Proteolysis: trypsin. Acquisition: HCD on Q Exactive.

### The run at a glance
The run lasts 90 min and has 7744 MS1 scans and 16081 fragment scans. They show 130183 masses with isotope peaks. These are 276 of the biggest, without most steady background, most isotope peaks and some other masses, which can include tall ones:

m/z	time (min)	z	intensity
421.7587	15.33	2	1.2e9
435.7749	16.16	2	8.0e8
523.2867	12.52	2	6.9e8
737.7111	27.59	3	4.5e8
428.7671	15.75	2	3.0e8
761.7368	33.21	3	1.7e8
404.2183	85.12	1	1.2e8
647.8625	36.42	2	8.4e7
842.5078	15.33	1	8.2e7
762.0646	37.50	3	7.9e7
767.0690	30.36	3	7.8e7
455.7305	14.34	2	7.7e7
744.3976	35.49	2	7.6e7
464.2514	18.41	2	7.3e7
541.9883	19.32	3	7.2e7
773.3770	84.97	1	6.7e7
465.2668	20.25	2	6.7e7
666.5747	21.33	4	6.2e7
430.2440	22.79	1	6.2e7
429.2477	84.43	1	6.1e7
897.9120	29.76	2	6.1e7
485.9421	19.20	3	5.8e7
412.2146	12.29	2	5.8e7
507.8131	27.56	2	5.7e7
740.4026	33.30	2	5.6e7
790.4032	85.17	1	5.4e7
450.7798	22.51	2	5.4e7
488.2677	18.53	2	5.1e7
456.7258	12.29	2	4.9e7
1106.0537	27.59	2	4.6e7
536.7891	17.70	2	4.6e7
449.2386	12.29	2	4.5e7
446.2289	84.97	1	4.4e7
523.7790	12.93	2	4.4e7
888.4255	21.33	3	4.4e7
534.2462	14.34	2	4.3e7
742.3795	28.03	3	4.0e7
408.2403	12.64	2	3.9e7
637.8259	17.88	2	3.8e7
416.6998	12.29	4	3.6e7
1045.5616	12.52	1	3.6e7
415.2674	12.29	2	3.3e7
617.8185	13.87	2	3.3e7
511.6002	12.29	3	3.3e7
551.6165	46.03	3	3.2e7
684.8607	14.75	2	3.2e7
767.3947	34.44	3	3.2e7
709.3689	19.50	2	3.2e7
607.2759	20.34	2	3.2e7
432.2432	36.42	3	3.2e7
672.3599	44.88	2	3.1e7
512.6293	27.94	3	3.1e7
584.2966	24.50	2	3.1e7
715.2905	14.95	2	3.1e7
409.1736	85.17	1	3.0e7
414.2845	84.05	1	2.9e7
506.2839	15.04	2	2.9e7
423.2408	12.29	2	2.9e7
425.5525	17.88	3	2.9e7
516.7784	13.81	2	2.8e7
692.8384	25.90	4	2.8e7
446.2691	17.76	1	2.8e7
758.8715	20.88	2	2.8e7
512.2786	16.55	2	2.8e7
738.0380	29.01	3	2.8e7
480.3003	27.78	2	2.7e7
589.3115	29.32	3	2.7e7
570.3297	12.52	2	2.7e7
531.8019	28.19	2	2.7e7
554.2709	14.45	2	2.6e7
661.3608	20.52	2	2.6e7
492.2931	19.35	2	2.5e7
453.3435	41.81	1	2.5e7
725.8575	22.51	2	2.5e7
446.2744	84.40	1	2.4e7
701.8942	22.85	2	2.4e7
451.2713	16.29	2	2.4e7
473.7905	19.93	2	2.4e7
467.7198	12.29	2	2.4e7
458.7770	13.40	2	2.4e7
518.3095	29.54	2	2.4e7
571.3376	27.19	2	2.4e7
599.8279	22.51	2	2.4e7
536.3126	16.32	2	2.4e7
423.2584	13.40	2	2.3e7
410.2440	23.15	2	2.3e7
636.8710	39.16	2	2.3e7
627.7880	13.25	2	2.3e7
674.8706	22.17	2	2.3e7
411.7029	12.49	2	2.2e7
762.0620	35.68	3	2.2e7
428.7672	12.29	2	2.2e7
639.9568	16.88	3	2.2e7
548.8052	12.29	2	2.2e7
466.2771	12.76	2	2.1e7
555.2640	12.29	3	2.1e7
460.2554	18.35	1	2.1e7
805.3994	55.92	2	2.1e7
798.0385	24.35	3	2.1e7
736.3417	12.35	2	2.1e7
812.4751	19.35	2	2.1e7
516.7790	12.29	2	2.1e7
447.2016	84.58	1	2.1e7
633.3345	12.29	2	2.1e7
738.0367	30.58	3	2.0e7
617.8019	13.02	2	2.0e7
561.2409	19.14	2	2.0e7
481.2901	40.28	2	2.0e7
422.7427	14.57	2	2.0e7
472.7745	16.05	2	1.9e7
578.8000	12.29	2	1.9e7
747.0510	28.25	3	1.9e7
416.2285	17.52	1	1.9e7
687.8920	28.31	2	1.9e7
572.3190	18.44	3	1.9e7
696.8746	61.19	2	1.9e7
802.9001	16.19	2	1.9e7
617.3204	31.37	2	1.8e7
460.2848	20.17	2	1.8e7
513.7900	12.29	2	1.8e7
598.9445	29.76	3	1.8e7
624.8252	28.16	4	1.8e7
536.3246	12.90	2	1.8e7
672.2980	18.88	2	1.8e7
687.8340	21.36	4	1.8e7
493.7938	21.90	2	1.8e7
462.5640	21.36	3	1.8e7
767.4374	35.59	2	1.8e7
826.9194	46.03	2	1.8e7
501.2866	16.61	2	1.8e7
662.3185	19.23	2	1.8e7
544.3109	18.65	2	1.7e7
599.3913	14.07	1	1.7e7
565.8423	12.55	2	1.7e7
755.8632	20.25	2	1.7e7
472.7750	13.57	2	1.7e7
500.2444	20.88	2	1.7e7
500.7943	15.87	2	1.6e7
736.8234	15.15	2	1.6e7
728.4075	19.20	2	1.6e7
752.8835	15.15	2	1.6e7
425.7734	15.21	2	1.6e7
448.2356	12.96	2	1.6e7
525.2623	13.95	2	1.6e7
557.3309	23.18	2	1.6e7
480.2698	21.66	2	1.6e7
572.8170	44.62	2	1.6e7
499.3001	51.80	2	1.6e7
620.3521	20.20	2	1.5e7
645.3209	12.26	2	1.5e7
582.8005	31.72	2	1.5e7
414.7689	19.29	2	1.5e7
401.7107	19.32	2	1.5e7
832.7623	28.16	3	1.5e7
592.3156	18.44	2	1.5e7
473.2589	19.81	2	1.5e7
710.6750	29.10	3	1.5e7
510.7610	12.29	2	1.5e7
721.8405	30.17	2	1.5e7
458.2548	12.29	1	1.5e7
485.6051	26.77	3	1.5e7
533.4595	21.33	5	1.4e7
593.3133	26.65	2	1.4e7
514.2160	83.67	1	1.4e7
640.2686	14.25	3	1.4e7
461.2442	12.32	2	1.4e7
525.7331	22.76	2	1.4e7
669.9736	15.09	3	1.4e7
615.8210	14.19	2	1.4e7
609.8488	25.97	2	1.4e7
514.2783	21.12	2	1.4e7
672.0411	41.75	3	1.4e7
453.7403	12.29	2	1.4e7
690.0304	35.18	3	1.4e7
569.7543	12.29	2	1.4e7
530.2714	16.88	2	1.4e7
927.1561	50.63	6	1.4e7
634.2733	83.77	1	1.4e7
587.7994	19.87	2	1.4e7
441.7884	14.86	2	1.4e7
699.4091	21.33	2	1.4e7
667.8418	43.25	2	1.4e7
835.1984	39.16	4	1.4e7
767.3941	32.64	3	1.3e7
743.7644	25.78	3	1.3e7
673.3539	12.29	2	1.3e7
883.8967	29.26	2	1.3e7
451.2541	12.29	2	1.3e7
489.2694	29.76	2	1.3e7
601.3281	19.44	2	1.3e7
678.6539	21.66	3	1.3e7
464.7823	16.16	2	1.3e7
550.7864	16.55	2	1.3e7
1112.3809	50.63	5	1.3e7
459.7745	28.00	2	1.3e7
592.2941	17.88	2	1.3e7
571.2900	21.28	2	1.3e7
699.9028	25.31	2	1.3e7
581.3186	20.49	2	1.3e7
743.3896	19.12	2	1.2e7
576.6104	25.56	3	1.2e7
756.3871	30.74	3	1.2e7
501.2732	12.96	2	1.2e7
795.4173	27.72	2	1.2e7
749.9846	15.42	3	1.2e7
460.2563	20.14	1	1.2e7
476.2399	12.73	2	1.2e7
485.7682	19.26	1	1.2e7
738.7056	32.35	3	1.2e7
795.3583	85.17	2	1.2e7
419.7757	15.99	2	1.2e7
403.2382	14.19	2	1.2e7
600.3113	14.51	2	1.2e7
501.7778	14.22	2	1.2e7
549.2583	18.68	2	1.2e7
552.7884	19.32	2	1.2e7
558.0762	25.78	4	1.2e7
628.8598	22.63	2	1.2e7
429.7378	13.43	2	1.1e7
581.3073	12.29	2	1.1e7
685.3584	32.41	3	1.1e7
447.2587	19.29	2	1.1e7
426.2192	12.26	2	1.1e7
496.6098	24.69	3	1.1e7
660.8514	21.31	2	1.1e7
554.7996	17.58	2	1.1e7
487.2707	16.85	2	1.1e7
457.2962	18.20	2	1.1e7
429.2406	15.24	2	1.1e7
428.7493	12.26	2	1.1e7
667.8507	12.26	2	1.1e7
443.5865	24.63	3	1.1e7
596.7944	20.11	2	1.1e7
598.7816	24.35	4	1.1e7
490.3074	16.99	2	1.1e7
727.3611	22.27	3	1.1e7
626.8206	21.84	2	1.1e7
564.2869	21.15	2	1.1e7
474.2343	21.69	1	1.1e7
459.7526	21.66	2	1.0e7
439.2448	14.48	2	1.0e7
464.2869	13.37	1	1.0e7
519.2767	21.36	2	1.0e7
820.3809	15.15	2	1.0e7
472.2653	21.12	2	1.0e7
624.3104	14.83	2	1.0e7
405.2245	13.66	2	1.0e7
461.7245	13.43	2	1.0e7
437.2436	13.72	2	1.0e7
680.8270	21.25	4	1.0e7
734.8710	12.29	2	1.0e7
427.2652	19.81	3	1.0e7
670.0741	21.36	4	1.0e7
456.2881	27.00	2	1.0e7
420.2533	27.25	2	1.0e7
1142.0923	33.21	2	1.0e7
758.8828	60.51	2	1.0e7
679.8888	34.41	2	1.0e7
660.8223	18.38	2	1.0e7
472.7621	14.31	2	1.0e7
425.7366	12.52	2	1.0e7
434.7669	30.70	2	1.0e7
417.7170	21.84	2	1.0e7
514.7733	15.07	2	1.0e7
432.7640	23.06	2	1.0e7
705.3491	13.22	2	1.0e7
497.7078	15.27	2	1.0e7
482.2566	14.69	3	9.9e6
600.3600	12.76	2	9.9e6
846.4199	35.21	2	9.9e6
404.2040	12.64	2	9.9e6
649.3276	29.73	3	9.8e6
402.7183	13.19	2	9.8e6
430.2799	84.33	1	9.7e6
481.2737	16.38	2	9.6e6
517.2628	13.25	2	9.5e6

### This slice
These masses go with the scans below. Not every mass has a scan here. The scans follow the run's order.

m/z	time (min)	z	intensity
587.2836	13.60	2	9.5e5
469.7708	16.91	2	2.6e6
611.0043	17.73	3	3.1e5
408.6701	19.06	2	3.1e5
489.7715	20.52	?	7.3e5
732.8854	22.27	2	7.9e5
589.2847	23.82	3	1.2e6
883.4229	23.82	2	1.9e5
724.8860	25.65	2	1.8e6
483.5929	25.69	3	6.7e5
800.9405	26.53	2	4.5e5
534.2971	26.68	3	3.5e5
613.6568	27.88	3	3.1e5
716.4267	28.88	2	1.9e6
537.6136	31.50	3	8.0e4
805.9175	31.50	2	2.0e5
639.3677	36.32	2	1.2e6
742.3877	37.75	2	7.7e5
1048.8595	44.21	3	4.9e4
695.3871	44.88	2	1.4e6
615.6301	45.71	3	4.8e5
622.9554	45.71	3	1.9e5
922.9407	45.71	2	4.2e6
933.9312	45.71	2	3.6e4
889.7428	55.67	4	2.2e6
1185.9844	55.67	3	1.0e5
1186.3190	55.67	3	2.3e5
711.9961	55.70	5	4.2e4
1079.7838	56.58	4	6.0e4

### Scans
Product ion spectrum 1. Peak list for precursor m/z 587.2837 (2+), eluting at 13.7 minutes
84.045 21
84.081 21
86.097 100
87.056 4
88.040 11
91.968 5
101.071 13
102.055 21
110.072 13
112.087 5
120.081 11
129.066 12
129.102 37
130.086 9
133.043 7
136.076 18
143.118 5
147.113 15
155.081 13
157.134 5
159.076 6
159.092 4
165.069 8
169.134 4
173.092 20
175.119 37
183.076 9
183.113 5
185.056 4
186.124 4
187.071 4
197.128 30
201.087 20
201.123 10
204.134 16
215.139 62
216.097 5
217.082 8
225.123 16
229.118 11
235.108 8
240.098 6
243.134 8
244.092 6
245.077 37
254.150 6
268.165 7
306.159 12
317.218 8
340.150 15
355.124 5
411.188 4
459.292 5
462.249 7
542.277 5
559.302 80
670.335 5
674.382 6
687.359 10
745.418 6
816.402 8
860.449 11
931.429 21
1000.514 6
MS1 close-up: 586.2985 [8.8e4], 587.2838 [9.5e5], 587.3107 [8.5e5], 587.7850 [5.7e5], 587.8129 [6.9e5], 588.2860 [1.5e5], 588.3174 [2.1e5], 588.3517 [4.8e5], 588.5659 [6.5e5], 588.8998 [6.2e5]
Match: EIDEQPGVMR
How sure: 99%
Interpreted peaks: L/I immonium = 86.097, y5+ = 559.302, a2+ = 215.139, internal-DE = 245.077, y1+ = 175.119, E-H2O immonium = 84.045, a1+ = 102.055, y8+ = 931.429, b2-H2O+ = 225.123, b3-H2O+ = 340.150, Q immonium = 101.071, internal-PG = 155.081, y2+ = 306.159, internal-ID = 229.118, D immonium = 88.040, internal-ID-CO = 201.123, y6+ = 687.359, internal-DE-CO = 217.082, b2+ = 243.134, y7+ = 816.402, y4+ = 462.249, internal-PGV = 254.150, y5-NH3+ = 542.277, R-NH3 immonium = 112.087, y6-NH3+ = 670.335

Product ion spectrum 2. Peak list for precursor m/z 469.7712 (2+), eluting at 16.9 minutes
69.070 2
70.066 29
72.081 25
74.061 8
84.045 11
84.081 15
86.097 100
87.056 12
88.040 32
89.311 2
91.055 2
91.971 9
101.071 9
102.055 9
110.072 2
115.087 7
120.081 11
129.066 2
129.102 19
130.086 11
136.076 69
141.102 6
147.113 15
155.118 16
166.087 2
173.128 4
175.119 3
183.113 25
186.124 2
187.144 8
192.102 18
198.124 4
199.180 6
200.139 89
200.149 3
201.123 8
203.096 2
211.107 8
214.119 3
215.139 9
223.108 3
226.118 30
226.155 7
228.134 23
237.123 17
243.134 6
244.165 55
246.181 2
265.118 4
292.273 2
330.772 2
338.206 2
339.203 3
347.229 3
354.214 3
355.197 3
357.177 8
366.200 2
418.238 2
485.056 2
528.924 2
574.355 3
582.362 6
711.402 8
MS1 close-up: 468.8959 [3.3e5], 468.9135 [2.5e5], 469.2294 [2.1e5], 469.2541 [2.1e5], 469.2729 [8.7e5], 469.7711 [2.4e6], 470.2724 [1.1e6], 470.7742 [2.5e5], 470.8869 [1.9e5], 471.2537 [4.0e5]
Match: NLELPQPK
How sure: 50%
Runners-up: other (50%)
Interpreted peaks: L/I immonium = 86.097, a2+ = 200.139, y2+ = 244.165, internal-PQ = 226.118, P immonium = 70.066, b2+ = 228.134, y1-H2O+ = 129.102, K-NH3 immonium = 84.081, y1+ = 147.113, a1+ = 87.056, E-H2O immonium = 84.045, y1-NH3+ = 130.086, internal-LE-CO = 215.139, Q immonium = 101.071, E immonium = 102.055, b2-NH3+ = 211.107, b3+ = 357.177, y6+ = 711.402, y2-H2O+ = 226.155, internal-LE = 243.134, y5+ = 582.362, internal-PQ-CO = 198.124, y3-H2O+ = 354.214, y3-NH3+ = 355.197, internal-LPQ = 339.203

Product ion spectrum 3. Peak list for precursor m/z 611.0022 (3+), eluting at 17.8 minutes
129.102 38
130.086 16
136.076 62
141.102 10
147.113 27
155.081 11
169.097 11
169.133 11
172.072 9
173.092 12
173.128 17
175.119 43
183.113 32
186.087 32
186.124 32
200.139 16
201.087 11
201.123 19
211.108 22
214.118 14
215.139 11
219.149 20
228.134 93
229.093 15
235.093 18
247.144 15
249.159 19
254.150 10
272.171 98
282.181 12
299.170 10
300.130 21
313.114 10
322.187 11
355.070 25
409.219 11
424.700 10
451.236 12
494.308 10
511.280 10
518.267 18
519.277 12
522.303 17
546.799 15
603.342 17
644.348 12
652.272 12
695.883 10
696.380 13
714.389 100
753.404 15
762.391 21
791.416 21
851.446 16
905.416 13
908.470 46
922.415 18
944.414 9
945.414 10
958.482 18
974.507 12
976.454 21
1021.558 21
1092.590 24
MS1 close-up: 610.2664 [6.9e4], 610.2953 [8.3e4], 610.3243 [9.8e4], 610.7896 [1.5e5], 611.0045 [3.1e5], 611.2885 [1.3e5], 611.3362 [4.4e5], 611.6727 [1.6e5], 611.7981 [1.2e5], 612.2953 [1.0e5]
Match: LNVNGGAIALGHPVGASGAR
How sure: 99%
Interpreted peaks: y8+ = 714.389, b2+ = 228.134, y10+ = 908.470, y1+ = 175.119, internal-GGA = 186.087, y12+ = 1092.590, b2-NH3+ = 211.108, y11+ = 1021.558, internal-NGGA = 300.130, y6+ = 518.267, y13++ = 603.342, a2+ = 200.139, y9+ = 851.446, y12++ = 546.799, internal-NGG = 229.093, y8-H2O+ = 696.380, y11++ = 511.280, internal-GGAI = 299.170, internal-PVG = 254.150, y16++ = 695.883

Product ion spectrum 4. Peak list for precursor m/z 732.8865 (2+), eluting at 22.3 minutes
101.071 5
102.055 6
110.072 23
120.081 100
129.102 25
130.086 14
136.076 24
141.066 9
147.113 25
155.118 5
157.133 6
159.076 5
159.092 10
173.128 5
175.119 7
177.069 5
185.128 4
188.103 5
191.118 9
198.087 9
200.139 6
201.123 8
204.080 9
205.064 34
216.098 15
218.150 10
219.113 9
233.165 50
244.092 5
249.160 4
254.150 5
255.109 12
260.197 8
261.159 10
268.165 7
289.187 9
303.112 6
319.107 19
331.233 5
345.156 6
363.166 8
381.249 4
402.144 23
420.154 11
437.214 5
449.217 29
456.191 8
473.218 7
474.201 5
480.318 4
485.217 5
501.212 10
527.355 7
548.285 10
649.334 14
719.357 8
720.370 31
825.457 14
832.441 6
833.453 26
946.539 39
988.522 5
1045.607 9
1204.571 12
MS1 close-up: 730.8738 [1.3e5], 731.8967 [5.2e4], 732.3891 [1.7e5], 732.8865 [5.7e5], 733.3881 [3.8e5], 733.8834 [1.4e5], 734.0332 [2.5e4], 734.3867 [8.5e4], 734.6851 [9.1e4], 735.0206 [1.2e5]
Match: M(+15.99)GNTVLLATVC(+57.02)AAK
How sure: 99%
Interpreted peaks: y9+ = 946.539, b2+ = 205.064, y7+ = 720.370, y4+ = 449.217, y8+ = 833.453, y1+ = 147.113, y1-H2O+ = 129.102, b4-H2O+ = 402.144, b3+ = 319.107, y1-NH3+ = 130.086, y6+ = 649.334, b3-CH4SO+ = 255.109, b4+ = 420.154, b5-H2O+ = 501.212, y5+ = 548.285, y2+ = 218.150, b2-CH4SO+ = 141.066, y3+ = 289.187, y10+ = 1045.607, y2-NH3+ = 201.123, internal-C(+57.02)AA = 303.112, y2-H2O+ = 200.139, a2+ = 177.069

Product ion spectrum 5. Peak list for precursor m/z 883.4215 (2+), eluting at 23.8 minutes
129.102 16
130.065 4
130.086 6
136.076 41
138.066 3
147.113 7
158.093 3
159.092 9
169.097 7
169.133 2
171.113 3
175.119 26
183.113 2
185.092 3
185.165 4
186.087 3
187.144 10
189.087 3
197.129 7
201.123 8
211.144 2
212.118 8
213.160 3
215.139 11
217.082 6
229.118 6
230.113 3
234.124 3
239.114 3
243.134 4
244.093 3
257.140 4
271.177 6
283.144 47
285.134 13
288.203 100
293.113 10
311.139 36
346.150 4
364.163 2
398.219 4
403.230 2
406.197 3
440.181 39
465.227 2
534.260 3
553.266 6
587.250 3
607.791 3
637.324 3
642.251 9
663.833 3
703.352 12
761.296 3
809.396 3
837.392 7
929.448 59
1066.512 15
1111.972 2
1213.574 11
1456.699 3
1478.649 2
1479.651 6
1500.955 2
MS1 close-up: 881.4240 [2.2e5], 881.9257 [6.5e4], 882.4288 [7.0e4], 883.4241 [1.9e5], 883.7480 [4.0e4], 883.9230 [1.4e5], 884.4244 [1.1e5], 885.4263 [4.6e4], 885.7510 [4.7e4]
Match: FYELFHPEHYDLR
How sure: 75%
Runners-up: other (25%)
Interpreted peaks: y2+ = 288.203, y7+ = 929.448, a2+ = 283.144, Y immonium = 136.076, b3+ = 440.181, b2+ = 311.139, y1+ = 175.119, y8+ = 1066.512, internal-FH = 285.134, y5+ = 703.352, internal-EL-CO = 215.139, y9+ = 1213.574, internal-YE = 293.113, internal-PEHYD = 642.251, internal-DL-CO = 201.123, b6+ = 837.392, b4+ = 553.266, y2-NH3+ = 271.177, internal-DL = 229.118, internal-EL = 243.134, internal-HPE-H2O = 346.150, internal-FH-CO = 257.140, internal-LFH = 398.219, y1-NH3+ = 158.093, a6+ = 809.396, internal-YEL = 406.197, y10++ = 663.833, internal-HPE = 364.163, y7++ = 465.227, y3+ = 403.230, b11+ = 1478.649

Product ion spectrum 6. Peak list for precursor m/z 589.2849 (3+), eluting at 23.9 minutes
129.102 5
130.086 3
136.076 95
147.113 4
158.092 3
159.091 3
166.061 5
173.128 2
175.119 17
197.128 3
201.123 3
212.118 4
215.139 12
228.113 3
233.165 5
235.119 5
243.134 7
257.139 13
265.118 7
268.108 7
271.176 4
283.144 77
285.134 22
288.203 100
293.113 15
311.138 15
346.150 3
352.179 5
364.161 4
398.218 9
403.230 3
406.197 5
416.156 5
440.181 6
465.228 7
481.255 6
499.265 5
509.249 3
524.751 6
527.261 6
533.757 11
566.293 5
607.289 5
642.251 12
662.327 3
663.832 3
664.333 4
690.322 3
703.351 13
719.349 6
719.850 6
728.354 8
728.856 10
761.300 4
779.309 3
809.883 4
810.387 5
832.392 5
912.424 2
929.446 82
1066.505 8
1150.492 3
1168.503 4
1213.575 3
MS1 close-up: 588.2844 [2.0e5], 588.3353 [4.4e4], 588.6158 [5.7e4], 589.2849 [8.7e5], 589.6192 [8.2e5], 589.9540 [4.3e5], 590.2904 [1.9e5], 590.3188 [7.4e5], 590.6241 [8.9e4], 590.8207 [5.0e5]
Match: FYELFHPEHYDLR
How sure: 75%
Runners-up: other (25%)
Interpreted peaks: y2+ = 288.203, Y immonium = 136.076, y7+ = 929.446, a2+ = 283.144, internal-FH = 285.134, y1+ = 175.119, internal-YE = 293.113, b2+ = 311.138, y5+ = 703.351, internal-FH-CO = 257.139, internal-EL-CO = 215.139, internal-PEHYD = 642.251, y8++ = 533.757, y11++ isotope = 728.856, internal-LFH = 398.218, y8+ = 1066.505, y11++ = 728.354, internal-YE-CO = 265.118, internal-EL = 243.134, y7++ = 465.228, y11-H2O++ isotope = 719.850, y11-H2O++ = 719.349, internal-ELFH = 527.261, b3+ = 440.181, y8-H2O++ = 524.751, y12++ isotope = 810.387, internal-HP = 235.119, y6+ = 832.392, y4+ = 566.293, y5++ = 352.179, y9++ = 607.289, internal-HYD = 416.156, internal-YEL = 406.197, y2-NH3+ = 271.176, y12++ = 809.883, internal-HPE = 364.161, y10++ isotope = 664.333, y3+ = 403.230, y1-NH3+ = 158.092, y10++ = 663.832, internal-HPE-H2O = 346.150, y9+ = 1213.575, y7-NH3+ = 912.424

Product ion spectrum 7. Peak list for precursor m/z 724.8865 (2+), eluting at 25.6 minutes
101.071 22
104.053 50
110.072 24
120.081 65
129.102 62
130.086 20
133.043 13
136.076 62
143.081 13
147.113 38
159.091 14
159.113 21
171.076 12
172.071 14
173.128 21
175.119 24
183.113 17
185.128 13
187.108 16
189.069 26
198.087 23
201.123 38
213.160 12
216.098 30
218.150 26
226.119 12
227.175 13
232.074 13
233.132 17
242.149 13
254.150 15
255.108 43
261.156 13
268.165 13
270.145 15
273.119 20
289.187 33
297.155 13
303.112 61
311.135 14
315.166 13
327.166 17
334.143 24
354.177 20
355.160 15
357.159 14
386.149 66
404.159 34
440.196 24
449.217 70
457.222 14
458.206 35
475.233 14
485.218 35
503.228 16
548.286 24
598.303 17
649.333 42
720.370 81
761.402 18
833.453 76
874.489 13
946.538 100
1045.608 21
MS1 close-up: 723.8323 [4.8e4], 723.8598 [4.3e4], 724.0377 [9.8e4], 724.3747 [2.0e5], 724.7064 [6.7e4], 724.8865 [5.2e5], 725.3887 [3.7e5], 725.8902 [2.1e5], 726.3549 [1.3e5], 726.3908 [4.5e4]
Relative to scan 4, this peptide measures about 16.00 Da lighter. Recurring here: scan 4's y3+, y4+, y5+, y6+, y7+, y8+, y9+ and y10+. Moved by the same mass: that scan's b2+ to 189.069, b3+ to 303.112, b4+ to 404.159.
Match: MGNTVLLATVC(+57.02)AAK
How sure: 99%
Interpreted peaks: y9+ = 946.538, y7+ = 720.370, y8+ = 833.453, y4+ = 449.217, b4-H2O+ = 386.149, y1-H2O+ = 129.102, b3+ = 303.112, M immonium = 104.053, internal-GNT-H2O = 255.108, y6+ = 649.333, y1+ = 147.113, y2-NH3+ = 201.123, b5-H2O+ = 485.218, b4+ = 404.159, y3+ = 289.187, internal-NT = 216.098, b2+ = 189.069, y2+ = 218.150, y5+ = 548.286, internal-NT-H2O = 198.087, y10+ = 1045.608, internal-GNT = 273.119, y1-NH3+ = 130.086, b6-H2O+ = 598.303, b5+ = 503.228, a5+ = 475.233, internal-GN = 172.071, internal-LL = 227.175, internal-LA = 185.128, C(cam) immonium = 133.043, internal-NTV = 315.166, internal-NTV-H2O = 297.155, internal-AA = 143.081, internal-C(+57.02)A = 232.074, internal-VL = 213.160

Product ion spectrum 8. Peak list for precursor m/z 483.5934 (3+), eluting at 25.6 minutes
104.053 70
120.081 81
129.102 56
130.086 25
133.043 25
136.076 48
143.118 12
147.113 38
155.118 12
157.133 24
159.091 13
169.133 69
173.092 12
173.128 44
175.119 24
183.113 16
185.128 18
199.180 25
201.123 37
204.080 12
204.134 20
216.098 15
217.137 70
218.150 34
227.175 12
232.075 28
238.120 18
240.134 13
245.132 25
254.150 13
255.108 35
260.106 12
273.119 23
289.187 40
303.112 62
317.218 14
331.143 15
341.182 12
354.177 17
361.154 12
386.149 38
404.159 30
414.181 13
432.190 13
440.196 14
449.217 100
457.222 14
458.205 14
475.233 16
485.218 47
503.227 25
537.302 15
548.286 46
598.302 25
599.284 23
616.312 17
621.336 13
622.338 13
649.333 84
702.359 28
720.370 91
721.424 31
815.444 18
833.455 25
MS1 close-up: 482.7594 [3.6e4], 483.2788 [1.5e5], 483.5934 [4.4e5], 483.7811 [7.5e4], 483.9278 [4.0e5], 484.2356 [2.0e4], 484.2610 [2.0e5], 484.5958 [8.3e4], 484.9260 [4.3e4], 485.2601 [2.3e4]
The same neutral mass as scan 7, in a different charge state and at about the same time. Recurring here: that scan's y1+, y2+, y3+, y4+, y5+, y6+, y7+ and y8+.
Match: MGNTVLLATVC(+57.02)AAK
How sure: 99%
Interpreted peaks: y4+ = 449.217, y7+ = 720.370, y6+ = 649.333, M immonium = 104.053, b3+ = 303.112, y1-H2O+ = 129.102, b5-H2O+ = 485.218, y5+ = 548.286, y3+ = 289.187, y1+ = 147.113, b4-H2O+ = 386.149, y2-NH3+ = 201.123, internal-GNT-H2O = 255.108, y2+ = 218.150, b4+ = 404.159, y7-H2O+ = 702.359, internal-C(+57.02)A = 232.075, internal-LL-CO = 199.180, y8+ = 833.455, C(cam) immonium = 133.043, y1-NH3+ = 130.086, b6-H2O+ = 598.302, b5+ = 503.227, internal-LA-CO = 157.133, b6-NH3+ = 599.284, internal-GNT = 273.119, internal-LA = 185.128, y8-H2O+ = 815.444, b6+ = 616.312, a5+ = 475.233, internal-NT = 216.098, internal-VC(+57.02)A = 331.143, y12-NH3++ = 622.338, y4-NH3+ = 432.190, internal-C(+57.02)A-CO = 204.080, internal-AT = 173.092, internal-LL = 227.175, internal-VC(+57.02) = 260.106, internal-TVC(+57.02) = 361.154

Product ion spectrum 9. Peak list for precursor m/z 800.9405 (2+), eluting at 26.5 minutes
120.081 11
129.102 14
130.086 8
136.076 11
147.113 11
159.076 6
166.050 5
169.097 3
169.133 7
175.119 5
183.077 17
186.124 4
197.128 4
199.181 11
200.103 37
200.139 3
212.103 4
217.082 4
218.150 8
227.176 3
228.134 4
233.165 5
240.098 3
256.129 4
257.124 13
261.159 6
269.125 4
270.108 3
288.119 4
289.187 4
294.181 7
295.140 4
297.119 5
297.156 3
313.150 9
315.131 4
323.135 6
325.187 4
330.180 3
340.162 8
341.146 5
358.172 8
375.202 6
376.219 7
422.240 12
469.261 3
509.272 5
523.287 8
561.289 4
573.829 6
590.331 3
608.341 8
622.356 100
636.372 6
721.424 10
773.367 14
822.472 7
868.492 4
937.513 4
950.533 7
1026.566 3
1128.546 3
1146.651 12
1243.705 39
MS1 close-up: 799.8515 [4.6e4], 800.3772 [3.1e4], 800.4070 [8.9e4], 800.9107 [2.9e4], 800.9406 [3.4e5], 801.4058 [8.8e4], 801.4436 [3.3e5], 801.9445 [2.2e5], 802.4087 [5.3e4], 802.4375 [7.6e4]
Match: AQGTPPVQSVIFSAAK
How sure: 99%
Interpreted peaks: y12++ = 622.356, y12+ = 1243.705, b2+ = 200.103, b2-NH3+ = 183.077, y1-H2O+ = 129.102, b3+ = 257.124, y11+ = 1146.651, internal-PPVQ = 422.240, y1+ = 147.113, F immonium = 120.081, b4+ = 358.172, y5+ = 523.287, y1-NH3+ = 130.086, y2+ = 218.150, b4-H2O+ = 340.162, internal-PPVQSV = 608.341, internal-PV-CO = 169.133, y4+ = 376.219, y9+ = 950.533, internal-PPV = 294.181, y8+ = 822.472, y11++ = 573.829, y6+ = 636.372, internal-GT = 159.076, internal-IF = 261.159, internal-IF-CO = 233.165, internal-PPVQS = 509.272, b4-NH3+ = 341.146, y3+ = 289.187, internal-PVQ = 325.187, internal-VQ = 228.134, internal-PV = 197.128, internal-GTP = 256.129, y2-H2O+ = 200.139, a4+ = 330.180, b3-NH3+ = 240.098

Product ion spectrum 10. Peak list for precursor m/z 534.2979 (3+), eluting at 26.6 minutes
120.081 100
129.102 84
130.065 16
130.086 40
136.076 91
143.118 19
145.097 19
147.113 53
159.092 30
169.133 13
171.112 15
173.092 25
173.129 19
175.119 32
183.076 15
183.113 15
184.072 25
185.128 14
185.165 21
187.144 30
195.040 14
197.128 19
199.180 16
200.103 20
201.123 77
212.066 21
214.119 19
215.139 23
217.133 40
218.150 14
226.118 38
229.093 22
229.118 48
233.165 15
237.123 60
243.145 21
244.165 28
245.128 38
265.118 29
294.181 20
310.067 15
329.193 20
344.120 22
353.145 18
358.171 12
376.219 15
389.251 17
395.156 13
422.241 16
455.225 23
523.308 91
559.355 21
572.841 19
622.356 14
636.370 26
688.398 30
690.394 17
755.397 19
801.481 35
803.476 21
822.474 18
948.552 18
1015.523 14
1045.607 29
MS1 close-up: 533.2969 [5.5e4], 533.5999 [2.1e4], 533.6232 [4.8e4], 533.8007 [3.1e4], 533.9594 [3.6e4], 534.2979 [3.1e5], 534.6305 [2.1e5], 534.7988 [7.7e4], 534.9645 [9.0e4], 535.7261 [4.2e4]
Same neutral mass as scan 9, in a different charge state and at about the same time. Shared peaks include scan 9's b2+, b4+, y1+, y2+, y4+, y6+, y8+ and y12++.
Match: AQGTPPVQSVIFSAAK
How sure: 98%
Interpreted peaks: F immonium = 120.081, y1-H2O+ = 129.102, y2-NH3+ = 201.123, y1+ = 147.113, y1-NH3+ = 130.086, y6+ = 636.370, b5+ = 455.225, internal-PPV = 294.181, b2+ = 200.103, y3++ = 145.097, y8+ = 822.474, internal-PPVQ = 422.241, y4+ = 376.219, b2-NH3+ = 183.076, y12++ = 622.356, y2+ = 218.150, b4+ = 358.171
Probably co-isolated: NNDIVPFIEAVNKK, 3+, precursor 534.29. Ions: b2+ = 229.093, b3+ = 344.120, y3+ = 389.251, y5+ = 559.355, y6+ = 688.398, y7+ = 801.481, y8+ = 948.552, y9+ = 1045.607

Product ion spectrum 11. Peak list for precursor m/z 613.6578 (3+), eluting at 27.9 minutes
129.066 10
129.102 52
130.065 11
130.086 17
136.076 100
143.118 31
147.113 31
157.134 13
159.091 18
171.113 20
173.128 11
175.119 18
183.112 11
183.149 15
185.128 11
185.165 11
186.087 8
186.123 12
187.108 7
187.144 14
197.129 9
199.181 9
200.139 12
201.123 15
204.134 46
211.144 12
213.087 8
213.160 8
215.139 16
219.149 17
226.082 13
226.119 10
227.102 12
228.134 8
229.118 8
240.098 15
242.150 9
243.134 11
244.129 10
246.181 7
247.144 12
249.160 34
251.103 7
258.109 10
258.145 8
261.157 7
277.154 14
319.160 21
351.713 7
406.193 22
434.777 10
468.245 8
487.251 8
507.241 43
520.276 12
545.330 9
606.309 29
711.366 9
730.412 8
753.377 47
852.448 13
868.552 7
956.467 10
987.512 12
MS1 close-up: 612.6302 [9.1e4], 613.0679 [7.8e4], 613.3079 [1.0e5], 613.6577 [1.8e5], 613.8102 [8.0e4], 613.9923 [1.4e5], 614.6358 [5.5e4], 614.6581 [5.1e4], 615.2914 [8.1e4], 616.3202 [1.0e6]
Match: YLKDPIEQVFVTSDGK
How sure: 99%
Interpreted peaks: Y immonium = 136.076, y1-H2O+ = 129.102, y7+ = 753.377, y2+ = 204.134, y5+ = 507.241, a2+ = 249.160, y1+ = 147.113, y6+ = 606.309, y4+ = 406.193, y3+ = 319.160, y1-NH3+ = 130.086, internal-VF-CO = 219.149, internal-IE-CO = 215.139, internal-PI-CO = 183.149, internal-EQ-H2O = 240.098, internal-VT = 201.123, b2+ = 277.154, y8+ = 852.448, internal-VF = 247.144, y2-H2O+ = 186.123, b4+ = 520.276, internal-QV-CO = 200.139, b8+ = 987.512, internal-PI = 211.144, internal-IE = 243.134, internal-VT-CO = 173.128, internal-VT-H2O = 183.112, internal-KD = 244.129, internal-EQ = 258.109, b6+ = 730.412, internal-QV = 228.134, internal-DP = 213.087, internal-PIEQ = 468.245, y2-NH3+ = 187.108

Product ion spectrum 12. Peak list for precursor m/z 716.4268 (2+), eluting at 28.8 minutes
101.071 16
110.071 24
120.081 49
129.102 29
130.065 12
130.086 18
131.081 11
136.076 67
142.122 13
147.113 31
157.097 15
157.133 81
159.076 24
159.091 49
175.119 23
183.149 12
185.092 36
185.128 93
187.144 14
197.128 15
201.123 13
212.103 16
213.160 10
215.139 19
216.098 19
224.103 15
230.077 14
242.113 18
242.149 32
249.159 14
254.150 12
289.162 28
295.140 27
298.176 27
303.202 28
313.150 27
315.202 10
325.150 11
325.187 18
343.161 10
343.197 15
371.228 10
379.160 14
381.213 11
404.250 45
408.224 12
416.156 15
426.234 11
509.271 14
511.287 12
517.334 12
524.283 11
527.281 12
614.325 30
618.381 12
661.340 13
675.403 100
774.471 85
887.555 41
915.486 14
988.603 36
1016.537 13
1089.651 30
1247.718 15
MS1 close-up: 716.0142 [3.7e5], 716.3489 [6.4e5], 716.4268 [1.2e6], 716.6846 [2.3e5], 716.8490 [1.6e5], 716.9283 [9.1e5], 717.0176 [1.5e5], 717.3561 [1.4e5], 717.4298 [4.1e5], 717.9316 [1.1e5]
Match: no peptide assigned

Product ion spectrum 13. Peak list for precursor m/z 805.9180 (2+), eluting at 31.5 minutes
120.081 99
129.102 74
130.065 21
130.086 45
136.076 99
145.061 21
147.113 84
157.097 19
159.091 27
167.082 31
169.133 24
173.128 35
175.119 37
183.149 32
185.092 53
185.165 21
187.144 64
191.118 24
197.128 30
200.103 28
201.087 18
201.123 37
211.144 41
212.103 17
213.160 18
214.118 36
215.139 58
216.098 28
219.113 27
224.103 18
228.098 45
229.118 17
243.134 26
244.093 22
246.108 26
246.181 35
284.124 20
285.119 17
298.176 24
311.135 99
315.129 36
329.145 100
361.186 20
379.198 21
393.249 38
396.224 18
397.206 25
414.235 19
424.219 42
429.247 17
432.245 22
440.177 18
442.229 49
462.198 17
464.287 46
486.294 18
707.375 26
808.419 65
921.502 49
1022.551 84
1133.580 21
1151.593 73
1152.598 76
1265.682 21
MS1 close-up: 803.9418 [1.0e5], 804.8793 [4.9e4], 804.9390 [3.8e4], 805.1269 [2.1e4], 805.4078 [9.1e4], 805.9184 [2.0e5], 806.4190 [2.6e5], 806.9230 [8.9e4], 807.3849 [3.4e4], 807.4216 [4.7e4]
Match: SGTTLETLTNEAFVK
How sure: 99%
Interpreted peaks: b4-H2O+ = 329.145, F immonium = 120.081, y9+ = 1022.551, y1+ = 147.113, y10+ isotope = 1152.598, y1-H2O+ = 129.102, y10+ = 1151.593, y7+ = 808.419, b5-H2O+ = 442.229, y8+ = 921.502, y4+ = 464.287, y1-NH3+ = 130.086, b3-H2O+ = 228.098, y3+ = 393.249, internal-NEA = 315.129, y2+ = 246.181, b3+ = 246.108, y6+ = 707.375, b2+ = 145.061, y10-H2O+ = 1133.580, internal-NEAF = 462.198

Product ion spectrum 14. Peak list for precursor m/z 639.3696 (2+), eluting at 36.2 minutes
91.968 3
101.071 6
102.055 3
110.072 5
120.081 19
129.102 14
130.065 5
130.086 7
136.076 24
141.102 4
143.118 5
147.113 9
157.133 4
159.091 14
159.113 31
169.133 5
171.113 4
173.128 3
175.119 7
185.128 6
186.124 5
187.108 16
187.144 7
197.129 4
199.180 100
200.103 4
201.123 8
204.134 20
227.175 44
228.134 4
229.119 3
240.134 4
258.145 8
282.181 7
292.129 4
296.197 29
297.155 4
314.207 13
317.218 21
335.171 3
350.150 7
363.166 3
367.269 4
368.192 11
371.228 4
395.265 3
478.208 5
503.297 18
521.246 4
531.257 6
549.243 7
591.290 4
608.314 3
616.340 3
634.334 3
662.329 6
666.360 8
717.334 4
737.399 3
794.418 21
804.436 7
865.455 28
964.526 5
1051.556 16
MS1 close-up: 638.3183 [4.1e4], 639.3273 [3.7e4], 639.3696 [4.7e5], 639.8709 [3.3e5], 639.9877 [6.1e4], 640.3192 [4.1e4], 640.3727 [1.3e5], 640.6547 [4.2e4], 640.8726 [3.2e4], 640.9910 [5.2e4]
Match: LLSVAGAYWLGK
How sure: 99%
Interpreted peaks: a2+ = 199.180, b2+ = 227.175, b3-H2O+ = 296.197, y8+ = 865.455, Y immonium = 136.076, y3+ = 317.218, y7+ = 794.418, y2+ = 204.134, y4+ = 503.297, y10+ = 1051.556, y2-NH3+ = 187.108, y1-H2O+ = 129.102, W immonium = 159.091, b3+ = 314.207, y1+ = 147.113, y5+ = 666.360, internal-LS = 201.123, internal-SVA = 258.145, internal-YW = 350.150, y1-NH3+ = 130.086, internal-GAYW = 478.208, y9+ = 964.526, internal-VA-CO = 143.118, y2-H2O+ = 186.124, internal-GAY = 292.129, internal-VA = 171.113, internal-AGA = 200.103, internal-SVA-H2O = 240.134, internal-VAG = 228.134, internal-LSVA = 371.228, y6+ = 737.399, internal-LS-CO = 173.128, b4-H2O+ = 395.265, internal-AGAY = 363.166

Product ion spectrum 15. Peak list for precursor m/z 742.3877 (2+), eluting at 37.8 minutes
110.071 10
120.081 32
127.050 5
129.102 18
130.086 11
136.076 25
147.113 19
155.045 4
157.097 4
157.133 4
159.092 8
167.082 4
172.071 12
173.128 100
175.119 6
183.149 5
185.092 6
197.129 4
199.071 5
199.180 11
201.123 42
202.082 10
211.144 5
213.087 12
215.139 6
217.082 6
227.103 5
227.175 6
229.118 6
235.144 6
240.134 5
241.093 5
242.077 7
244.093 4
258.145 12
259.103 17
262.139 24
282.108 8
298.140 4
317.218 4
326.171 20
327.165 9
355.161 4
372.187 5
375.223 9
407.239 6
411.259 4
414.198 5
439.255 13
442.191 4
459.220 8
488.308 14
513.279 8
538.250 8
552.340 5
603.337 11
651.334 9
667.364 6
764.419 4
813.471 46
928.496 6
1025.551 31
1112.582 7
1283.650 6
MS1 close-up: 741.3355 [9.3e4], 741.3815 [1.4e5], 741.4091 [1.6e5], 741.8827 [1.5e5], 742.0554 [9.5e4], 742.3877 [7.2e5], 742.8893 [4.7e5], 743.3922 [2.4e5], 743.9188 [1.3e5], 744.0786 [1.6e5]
Match: SLGNSPDPLDLIDK
How sure: 50%
Runners-up: SLGNSPDPIDLIDK (50%)
I/L variants: identical fragment masses.
Interpreted peaks (best match): a2+ = 173.128, y7+ = 813.471, b2+ = 201.123, y9+ = 1025.551, y2+ = 262.139, internal-DPL = 326.171, y1+ = 147.113, y1-H2O+ = 129.102, internal-GNS = 259.103, y4+ = 488.308, internal-PLDL = 439.255, internal-PD = 213.087, b3+ = 258.145, internal-GN = 172.071, y1-NH3+ = 130.086, internal-LI-CO = 199.180, y5+ = 603.337, internal-NS = 202.082, y3+ = 375.223, internal-PDPLDL = 651.334, internal-PDPLD = 538.250, b5+ = 459.220, y9++ = 513.279, y10+ = 1112.582, internal-SP = 185.092, internal-LI = 227.175, y8+ = 928.496, internal-LD = 229.118, internal-PLDLID = 667.364, y7++ = 407.239, y12+ = 1283.650, internal-PL-CO = 183.149, internal-PLDLI = 552.340, internal-GNS-H2O = 241.093, internal-PL = 211.144, b4+ = 372.187, b3-H2O+ = 240.134, b4-NH3+ = 355.161, internal-SP-CO = 157.097, b5-NH3+ = 442.191, internal-SP-H2O = 167.082

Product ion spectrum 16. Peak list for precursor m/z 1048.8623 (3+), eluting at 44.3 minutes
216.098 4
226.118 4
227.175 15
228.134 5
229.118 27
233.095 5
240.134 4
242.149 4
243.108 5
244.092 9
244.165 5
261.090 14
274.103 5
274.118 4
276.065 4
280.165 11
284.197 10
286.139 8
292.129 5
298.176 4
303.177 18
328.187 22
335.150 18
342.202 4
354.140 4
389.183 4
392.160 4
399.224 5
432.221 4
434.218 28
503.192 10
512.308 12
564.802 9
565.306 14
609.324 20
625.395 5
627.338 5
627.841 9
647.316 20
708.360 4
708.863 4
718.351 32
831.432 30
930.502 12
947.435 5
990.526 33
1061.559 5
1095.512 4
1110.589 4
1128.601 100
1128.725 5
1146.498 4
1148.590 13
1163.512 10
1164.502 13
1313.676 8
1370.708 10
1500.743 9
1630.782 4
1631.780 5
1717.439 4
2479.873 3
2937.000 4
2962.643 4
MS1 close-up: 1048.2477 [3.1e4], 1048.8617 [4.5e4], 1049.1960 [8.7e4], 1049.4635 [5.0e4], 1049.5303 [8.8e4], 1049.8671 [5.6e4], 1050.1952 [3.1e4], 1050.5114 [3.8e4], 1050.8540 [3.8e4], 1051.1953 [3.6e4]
Match: IIGIDLGTTNSC(+57.02)VAVMEGGQPTVIANTEGAR
How sure: 90%
Interpreted peaks: y11+ = 1128.601, y7+ = 718.351, y8+ = 831.432, internal-ID = 229.118, y6+ = 647.316, y3+ = 303.177, b2+ = 227.175, internal-ME = 261.090, y9+ = 930.502, b5+ = 512.308, internal-PTV-H2O = 280.165, b3+ = 284.197, y14+ = 1370.708, internal-EGG = 244.092, y11++ = 564.802, internal-GID = 286.139, y13+ = 1313.676, internal-GGQ = 243.108, b6+ = 625.395, y16+ isotope = 1631.780, internal-IGID = 399.224, internal-ME-CO = 233.095, y16+ = 1630.782, internal-QP = 226.118, internal-IDL = 342.202, internal-TN = 216.098, internal-PTV = 298.176, y11-H2O+ = 1110.589, y4+ = 432.221

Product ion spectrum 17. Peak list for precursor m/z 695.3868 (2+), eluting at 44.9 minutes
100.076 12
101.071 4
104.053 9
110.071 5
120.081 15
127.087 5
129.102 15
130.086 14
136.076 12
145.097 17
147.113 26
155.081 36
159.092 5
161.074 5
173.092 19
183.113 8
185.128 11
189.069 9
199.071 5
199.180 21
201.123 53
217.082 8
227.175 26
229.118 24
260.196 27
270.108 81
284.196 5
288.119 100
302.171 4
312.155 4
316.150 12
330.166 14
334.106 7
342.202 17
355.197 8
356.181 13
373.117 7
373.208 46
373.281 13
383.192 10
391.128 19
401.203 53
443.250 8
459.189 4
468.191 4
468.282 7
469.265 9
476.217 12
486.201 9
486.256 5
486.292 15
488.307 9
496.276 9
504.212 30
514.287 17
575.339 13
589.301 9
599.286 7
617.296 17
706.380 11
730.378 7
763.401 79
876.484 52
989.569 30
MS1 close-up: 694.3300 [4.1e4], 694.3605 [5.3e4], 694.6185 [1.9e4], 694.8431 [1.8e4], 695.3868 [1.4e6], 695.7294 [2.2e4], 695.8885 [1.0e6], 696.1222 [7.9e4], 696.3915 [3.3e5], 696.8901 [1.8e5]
Match: no confident match

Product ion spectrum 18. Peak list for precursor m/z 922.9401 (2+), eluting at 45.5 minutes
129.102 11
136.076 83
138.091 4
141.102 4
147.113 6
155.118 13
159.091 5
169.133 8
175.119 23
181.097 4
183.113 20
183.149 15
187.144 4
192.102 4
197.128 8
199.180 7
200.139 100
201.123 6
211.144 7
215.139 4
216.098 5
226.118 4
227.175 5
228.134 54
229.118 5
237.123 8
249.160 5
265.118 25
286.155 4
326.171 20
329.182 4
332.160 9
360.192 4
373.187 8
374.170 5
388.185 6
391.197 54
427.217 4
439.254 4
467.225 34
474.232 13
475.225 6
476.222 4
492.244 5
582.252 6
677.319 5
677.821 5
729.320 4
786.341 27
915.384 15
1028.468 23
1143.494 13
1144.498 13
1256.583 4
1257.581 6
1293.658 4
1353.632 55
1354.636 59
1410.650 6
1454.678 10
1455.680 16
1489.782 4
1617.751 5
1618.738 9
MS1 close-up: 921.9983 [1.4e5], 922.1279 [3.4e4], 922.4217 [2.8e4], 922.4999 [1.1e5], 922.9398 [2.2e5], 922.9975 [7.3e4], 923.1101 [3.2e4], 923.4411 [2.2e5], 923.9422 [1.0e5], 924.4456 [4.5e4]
Match: NLYTPLDLEGFDYER
How sure: 99%
Interpreted peaks: a2+ = 200.139, Y immonium = 136.076, y11+ isotope = 1354.636, y11+ = 1353.632, b2+ = 228.134, b3+ = 391.197, y3+ = 467.225, y6+ = 786.341, internal-YT = 265.118, y8+ = 1028.468, y1+ = 175.119, internal-PLD = 326.171, y12+ isotope = 1455.680, internal-PL-CO = 183.149, y7+ = 915.384, y9+ isotope = 1144.498, y9+ = 1143.494, b4-H2O+ = 474.232, y12+ = 1454.678, b3-H2O+ = 373.187, internal-YT-CO = 237.123, internal-PL = 211.144, internal-LD-CO = 201.123, y4+ = 582.252, y11++ isotope = 677.821, b4+ = 492.244, b3-NH3+ = 374.170, y11++ = 677.319, internal-LD = 229.118, y13+ = 1617.751, y10+ = 1256.583, y5+ = 729.320, internal-TPLD = 427.217, internal-PLDL = 439.254

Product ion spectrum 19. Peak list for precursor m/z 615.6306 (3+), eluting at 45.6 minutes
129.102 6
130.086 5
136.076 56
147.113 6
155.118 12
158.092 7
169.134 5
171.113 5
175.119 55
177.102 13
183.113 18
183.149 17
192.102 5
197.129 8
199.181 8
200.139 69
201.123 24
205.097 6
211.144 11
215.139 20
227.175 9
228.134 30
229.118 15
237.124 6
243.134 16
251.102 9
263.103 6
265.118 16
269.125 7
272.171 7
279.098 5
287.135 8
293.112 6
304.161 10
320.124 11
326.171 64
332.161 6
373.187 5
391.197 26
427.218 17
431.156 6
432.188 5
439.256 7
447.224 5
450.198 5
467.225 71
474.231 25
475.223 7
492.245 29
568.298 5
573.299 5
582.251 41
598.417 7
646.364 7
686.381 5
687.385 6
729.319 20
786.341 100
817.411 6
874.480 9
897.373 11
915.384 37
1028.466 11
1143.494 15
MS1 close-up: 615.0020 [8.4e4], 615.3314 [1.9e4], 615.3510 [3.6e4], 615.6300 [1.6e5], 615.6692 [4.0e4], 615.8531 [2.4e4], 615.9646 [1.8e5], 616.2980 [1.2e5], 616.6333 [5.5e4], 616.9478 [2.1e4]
The same neutral mass as scan 18, in a different charge state and at about the same time. Recurring here: that scan's y1+, y3+, y4+, y5+, y6+, y7+, y8+ and y9+.
Match: NLYTPLDLEGFDYER
How sure: 99%
Interpreted peaks: y6+ = 786.341, y3+ = 467.225, a2+ = 200.139, internal-PLD = 326.171, Y immonium = 136.076, y1+ = 175.119, y4+ = 582.251, y7+ = 915.384, b2+ = 228.134, b4+ = 492.245, b3+ = 391.197, b4-H2O+ = 474.231, internal-LD-CO = 201.123, y5+ = 729.319, internal-LE-CO = 215.139, internal-TPLD = 427.218, internal-PL-CO = 183.149, internal-LE = 243.134, internal-YT = 265.118, y9+ = 1143.494, internal-LD = 229.118, internal-GF-CO = 177.102, y8+ = 1028.466, internal-PL = 211.144, y7-H2O+ = 897.373, internal-GFD = 320.124, y2+ = 304.161, internal-DY-CO = 251.102, y2-NH3+ = 287.135, internal-PLDL = 439.256, b4-NH3+ = 475.223, y1-NH3+ = 158.092, internal-YE = 293.112, internal-YT-CO = 237.124, internal-FD = 263.103, internal-GF = 205.097, b7+ = 817.411, b3-H2O+ = 373.187, internal-LEGF = 447.224, internal-DY = 279.098, internal-PLDLE = 568.298, y3-NH3+ = 450.198

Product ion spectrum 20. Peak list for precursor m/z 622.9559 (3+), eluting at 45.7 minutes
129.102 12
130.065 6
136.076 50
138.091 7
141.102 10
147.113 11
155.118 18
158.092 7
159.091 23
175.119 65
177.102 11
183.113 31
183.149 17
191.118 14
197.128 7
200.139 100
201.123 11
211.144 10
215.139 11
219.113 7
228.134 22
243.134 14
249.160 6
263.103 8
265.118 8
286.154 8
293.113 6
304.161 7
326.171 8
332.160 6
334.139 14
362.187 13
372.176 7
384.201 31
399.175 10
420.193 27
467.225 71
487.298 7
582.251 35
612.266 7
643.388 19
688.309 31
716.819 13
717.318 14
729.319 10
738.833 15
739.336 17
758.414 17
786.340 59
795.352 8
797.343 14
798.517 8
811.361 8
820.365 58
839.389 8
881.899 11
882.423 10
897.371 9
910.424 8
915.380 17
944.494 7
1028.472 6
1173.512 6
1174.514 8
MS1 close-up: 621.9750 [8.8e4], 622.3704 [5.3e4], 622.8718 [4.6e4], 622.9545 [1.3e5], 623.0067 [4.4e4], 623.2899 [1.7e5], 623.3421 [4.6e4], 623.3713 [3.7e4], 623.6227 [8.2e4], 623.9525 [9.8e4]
Compared with scan 19, this peptide measures about 21.98 Da heavier. Shared peaks include that scan's y1+, y2+, y3+, y4+, y5+, y6+, y7+ and y8+. Moved by the same mass: that scan's b7+ to 839.389.
Match: NLYTPLDLEGFDYER with a sodium ion in place of a proton (+21.982 Da) (unlocalised)
How sure: 90%
Interpreted peaks: a2+ = 200.139, y3+ = 467.225, y1+ = 175.119, y6+ = 786.340, y13++ = 820.365, Y immonium = 136.076, y4+ = 582.251, y11++ = 688.309, b2+ = 228.134, internal-PL-CO = 183.149, y12++ isotope = 739.336, y7+ = 915.380, y12++ = 738.833, internal-LE = 243.134, internal-EGF = 334.139, internal-LE-CO = 215.139, y5+ = 729.319, internal-PL = 211.144, y7-H2O+ = 897.371, b7+ = 839.389, internal-FD = 263.103, internal-YT = 265.118, y2-H2O+ = 286.154, y13-H2O++ = 811.361, y1-NH3+ = 158.092, y2+ = 304.161, y8+ = 1028.472, internal-YE = 293.113

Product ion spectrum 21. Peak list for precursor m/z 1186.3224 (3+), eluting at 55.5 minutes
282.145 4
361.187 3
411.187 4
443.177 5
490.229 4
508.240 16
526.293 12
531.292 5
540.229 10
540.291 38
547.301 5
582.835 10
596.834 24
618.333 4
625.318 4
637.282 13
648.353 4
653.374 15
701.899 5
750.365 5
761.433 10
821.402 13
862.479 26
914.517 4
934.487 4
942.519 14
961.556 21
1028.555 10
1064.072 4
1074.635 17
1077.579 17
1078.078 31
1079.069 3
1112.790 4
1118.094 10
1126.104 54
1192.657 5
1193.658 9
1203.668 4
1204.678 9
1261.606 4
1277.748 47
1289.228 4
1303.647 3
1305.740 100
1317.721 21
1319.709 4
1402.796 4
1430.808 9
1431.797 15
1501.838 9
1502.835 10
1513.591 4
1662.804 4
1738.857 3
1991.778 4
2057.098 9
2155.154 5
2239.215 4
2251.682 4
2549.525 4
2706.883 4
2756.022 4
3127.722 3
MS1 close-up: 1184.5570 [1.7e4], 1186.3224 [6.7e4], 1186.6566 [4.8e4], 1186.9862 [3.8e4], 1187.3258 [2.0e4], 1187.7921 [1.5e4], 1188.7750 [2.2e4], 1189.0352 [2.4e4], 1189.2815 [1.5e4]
Match: VNTFRPQVHLLPPPSEELALNELVTLTC(+57.02)LVR at M+1
How sure: 99%
Interpreted peaks: b11+ = 1305.740, y20++ = 1126.104, a11+ = 1277.748, b9++ = 540.291, y19++ isotope = 1078.078, y7+ = 862.479, b10++ = 596.834, y8+ = 961.556, y11+ = 1317.721, y9+ = 1074.635, y19++ = 1077.579, internal-PPPSE = 508.240, b11++ = 653.374, b8+ = 942.519, internal-PPPSEE = 637.282, internal-PPSEE = 540.229, y13+ isotope = 1502.835, y6+ = 761.433, b10+ isotope = 1193.658, y12+ = 1430.808, y10+ isotope = 1204.678, y13+ = 1501.838, y18+ = 2057.098, b10+ = 1192.657, internal-PSEE = 443.177, b12++ = 701.899, y4+ = 547.301, b9-H2O++ = 531.292, a8+ = 914.517, internal-PPSE = 411.187, internal-PPS = 282.145, b5+ = 618.333, b20+ = 2239.215, y10+ = 1203.668, b12+ = 1402.796, y5+ = 648.353

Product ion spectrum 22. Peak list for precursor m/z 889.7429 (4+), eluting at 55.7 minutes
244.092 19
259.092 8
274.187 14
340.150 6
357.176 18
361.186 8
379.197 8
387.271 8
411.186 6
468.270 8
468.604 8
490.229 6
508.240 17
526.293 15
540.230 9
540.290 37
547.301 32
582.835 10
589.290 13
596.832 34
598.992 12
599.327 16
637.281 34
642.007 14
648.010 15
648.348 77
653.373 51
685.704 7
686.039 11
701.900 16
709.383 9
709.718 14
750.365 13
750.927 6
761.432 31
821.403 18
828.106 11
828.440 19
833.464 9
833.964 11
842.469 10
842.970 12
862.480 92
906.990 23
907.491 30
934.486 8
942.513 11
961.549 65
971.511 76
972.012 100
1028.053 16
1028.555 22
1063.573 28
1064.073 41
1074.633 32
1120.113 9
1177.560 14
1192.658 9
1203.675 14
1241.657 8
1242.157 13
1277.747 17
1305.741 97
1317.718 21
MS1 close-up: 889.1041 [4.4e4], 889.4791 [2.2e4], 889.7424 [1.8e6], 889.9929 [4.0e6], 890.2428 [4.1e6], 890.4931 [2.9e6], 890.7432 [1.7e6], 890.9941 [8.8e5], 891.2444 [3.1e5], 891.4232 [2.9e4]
Match: VNTFRPQVHLLPPPSEELALNELVTLTC(+57.02)LVR
How sure: 99%
Interpreted peaks: y17-NH3++ = 972.012, b11+ = 1305.741, y7+ = 862.480, y5+ = 648.348, b17++ = 971.511, y8+ = 961.549, b11++ = 653.373, b19++ isotope = 1064.073, b9++ = 540.290, internal-PPPSEE = 637.281, b10++ = 596.832, y4+ = 547.301, y9+ = 1074.633, y6+ = 761.432, b16++ isotope = 907.491, b19++ = 1063.573, b16++ = 906.990, b18++ isotope = 1028.555, y11+ = 1317.718, internal-NE = 244.092, b22+++ isotope = 828.440, internal-LNE = 357.176, a11+ = 1277.747, internal-PPPSE = 508.240, b12++ = 701.900, b18++ = 1028.053, b17+++ = 648.010, y2+ = 274.187, y10+ = 1203.675, b19+++ isotope = 709.718, b22++ isotope = 1242.157, b15++ isotope = 842.970, b18+++ isotope = 686.039, b8+ = 942.513, b22+++ = 828.106, b15-H2O++ isotope = 833.964, b15++ = 842.469, b15-H2O++ = 833.464, b20++ = 1120.113, b10+ = 1192.658, b19+++ = 709.383, internal-PPSEE = 540.230, y3+ = 387.271, b12+++ isotope = 468.604, b22++ = 1241.657, internal-EE = 259.092, b12+++ = 468.270, internal-PPPS = 379.197, b18+++ = 685.704, internal-PPSE = 411.186

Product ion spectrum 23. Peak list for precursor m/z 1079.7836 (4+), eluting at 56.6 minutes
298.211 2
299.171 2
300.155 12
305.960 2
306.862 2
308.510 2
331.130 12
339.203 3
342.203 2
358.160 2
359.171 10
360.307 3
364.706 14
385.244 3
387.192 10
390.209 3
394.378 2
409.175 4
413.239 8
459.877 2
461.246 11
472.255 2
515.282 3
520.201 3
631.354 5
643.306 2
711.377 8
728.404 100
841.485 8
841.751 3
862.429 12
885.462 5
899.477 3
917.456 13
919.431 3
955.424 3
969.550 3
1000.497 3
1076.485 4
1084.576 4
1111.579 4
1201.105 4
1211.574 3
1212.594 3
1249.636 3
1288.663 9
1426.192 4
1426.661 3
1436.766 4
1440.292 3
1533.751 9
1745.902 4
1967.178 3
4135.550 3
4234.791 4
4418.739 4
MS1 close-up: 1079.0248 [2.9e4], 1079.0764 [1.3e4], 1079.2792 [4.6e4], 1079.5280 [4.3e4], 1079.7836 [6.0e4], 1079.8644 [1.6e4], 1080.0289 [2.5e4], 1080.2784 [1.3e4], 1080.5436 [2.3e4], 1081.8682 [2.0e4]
Match: VLKEEGATAFTTNFDDLGEADITDPNFIGFDQIPGLASQR at M+3
How sure: 55%
Runners-up: other (45%)
Interpreted peaks: y7+ = 728.404, y7++ = 364.706, internal-LGE = 300.155, y4+ = 461.246, internal-PNF = 359.171, y12+ = 1288.663, y8+ = 841.485, y7-NH3+ = 711.377, y6+ = 631.354, y10+ = 1084.576, y9+ = 969.550, b23-NH3++ = 1211.574, y3+ = 390.209, b9+ = 899.477, internal-QIP = 339.203, internal-PNFI = 472.255

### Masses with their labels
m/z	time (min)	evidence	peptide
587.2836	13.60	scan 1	EIDEQPGVMR
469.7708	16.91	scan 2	NLELPQPK (uncertain)
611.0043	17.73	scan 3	LNVNGGAIALGHPVGASGAR
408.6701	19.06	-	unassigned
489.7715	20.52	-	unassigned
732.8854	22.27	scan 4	M(+15.99)GNTVLLATVC(+57.02)AAK
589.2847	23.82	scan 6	FYELFHPEHYDLR (uncertain)
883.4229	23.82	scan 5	FYELFHPEHYDLR (uncertain)
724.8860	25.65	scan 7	MGNTVLLATVC(+57.02)AAK
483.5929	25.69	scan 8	MGNTVLLATVC(+57.02)AAK
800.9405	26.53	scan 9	AQGTPPVQSVIFSAAK
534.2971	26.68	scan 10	AQGTPPVQSVIFSAAK
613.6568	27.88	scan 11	YLKDPIEQVFVTSDGK
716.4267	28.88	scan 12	unassigned
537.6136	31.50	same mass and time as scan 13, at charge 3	SGTTLETLTNEAFVK
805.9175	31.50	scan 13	SGTTLETLTNEAFVK
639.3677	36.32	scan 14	LLSVAGAYWLGK
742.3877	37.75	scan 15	SLGNSPDPLDLIDK (I or L uncertain)
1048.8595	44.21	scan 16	IIGIDLGTTNSC(+57.02)VAVMEGGQPTVIANTEGAR
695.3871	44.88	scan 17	unassigned
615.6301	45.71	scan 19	NLYTPLDLEGFDYER
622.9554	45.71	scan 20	NLYTPLDLEGFDYER and a sodium ion in place of a proton (+21.982 Da), position not fixed by the fragments
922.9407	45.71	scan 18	NLYTPLDLEGFDYER
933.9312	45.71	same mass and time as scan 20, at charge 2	NLYTPLDLEGFDYER plus a sodium ion in place of a proton (+21.982 Da), site not determined
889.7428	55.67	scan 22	VNTFRPQVHLLPPPSEELALNELVTLTC(+57.02)LVR
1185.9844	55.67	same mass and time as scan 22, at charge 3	VNTFRPQVHLLPPPSEELALNELVTLTC(+57.02)LVR
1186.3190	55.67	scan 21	VNTFRPQVHLLPPPSEELALNELVTLTC(+57.02)LVR at M+1
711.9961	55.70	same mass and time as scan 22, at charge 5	VNTFRPQVHLLPPPSEELALNELVTLTC(+57.02)LVR
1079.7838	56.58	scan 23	VLKEEGATAFTTNFDDLGEADITDPNFIGFDQIPGLASQR at M+3 (uncertain)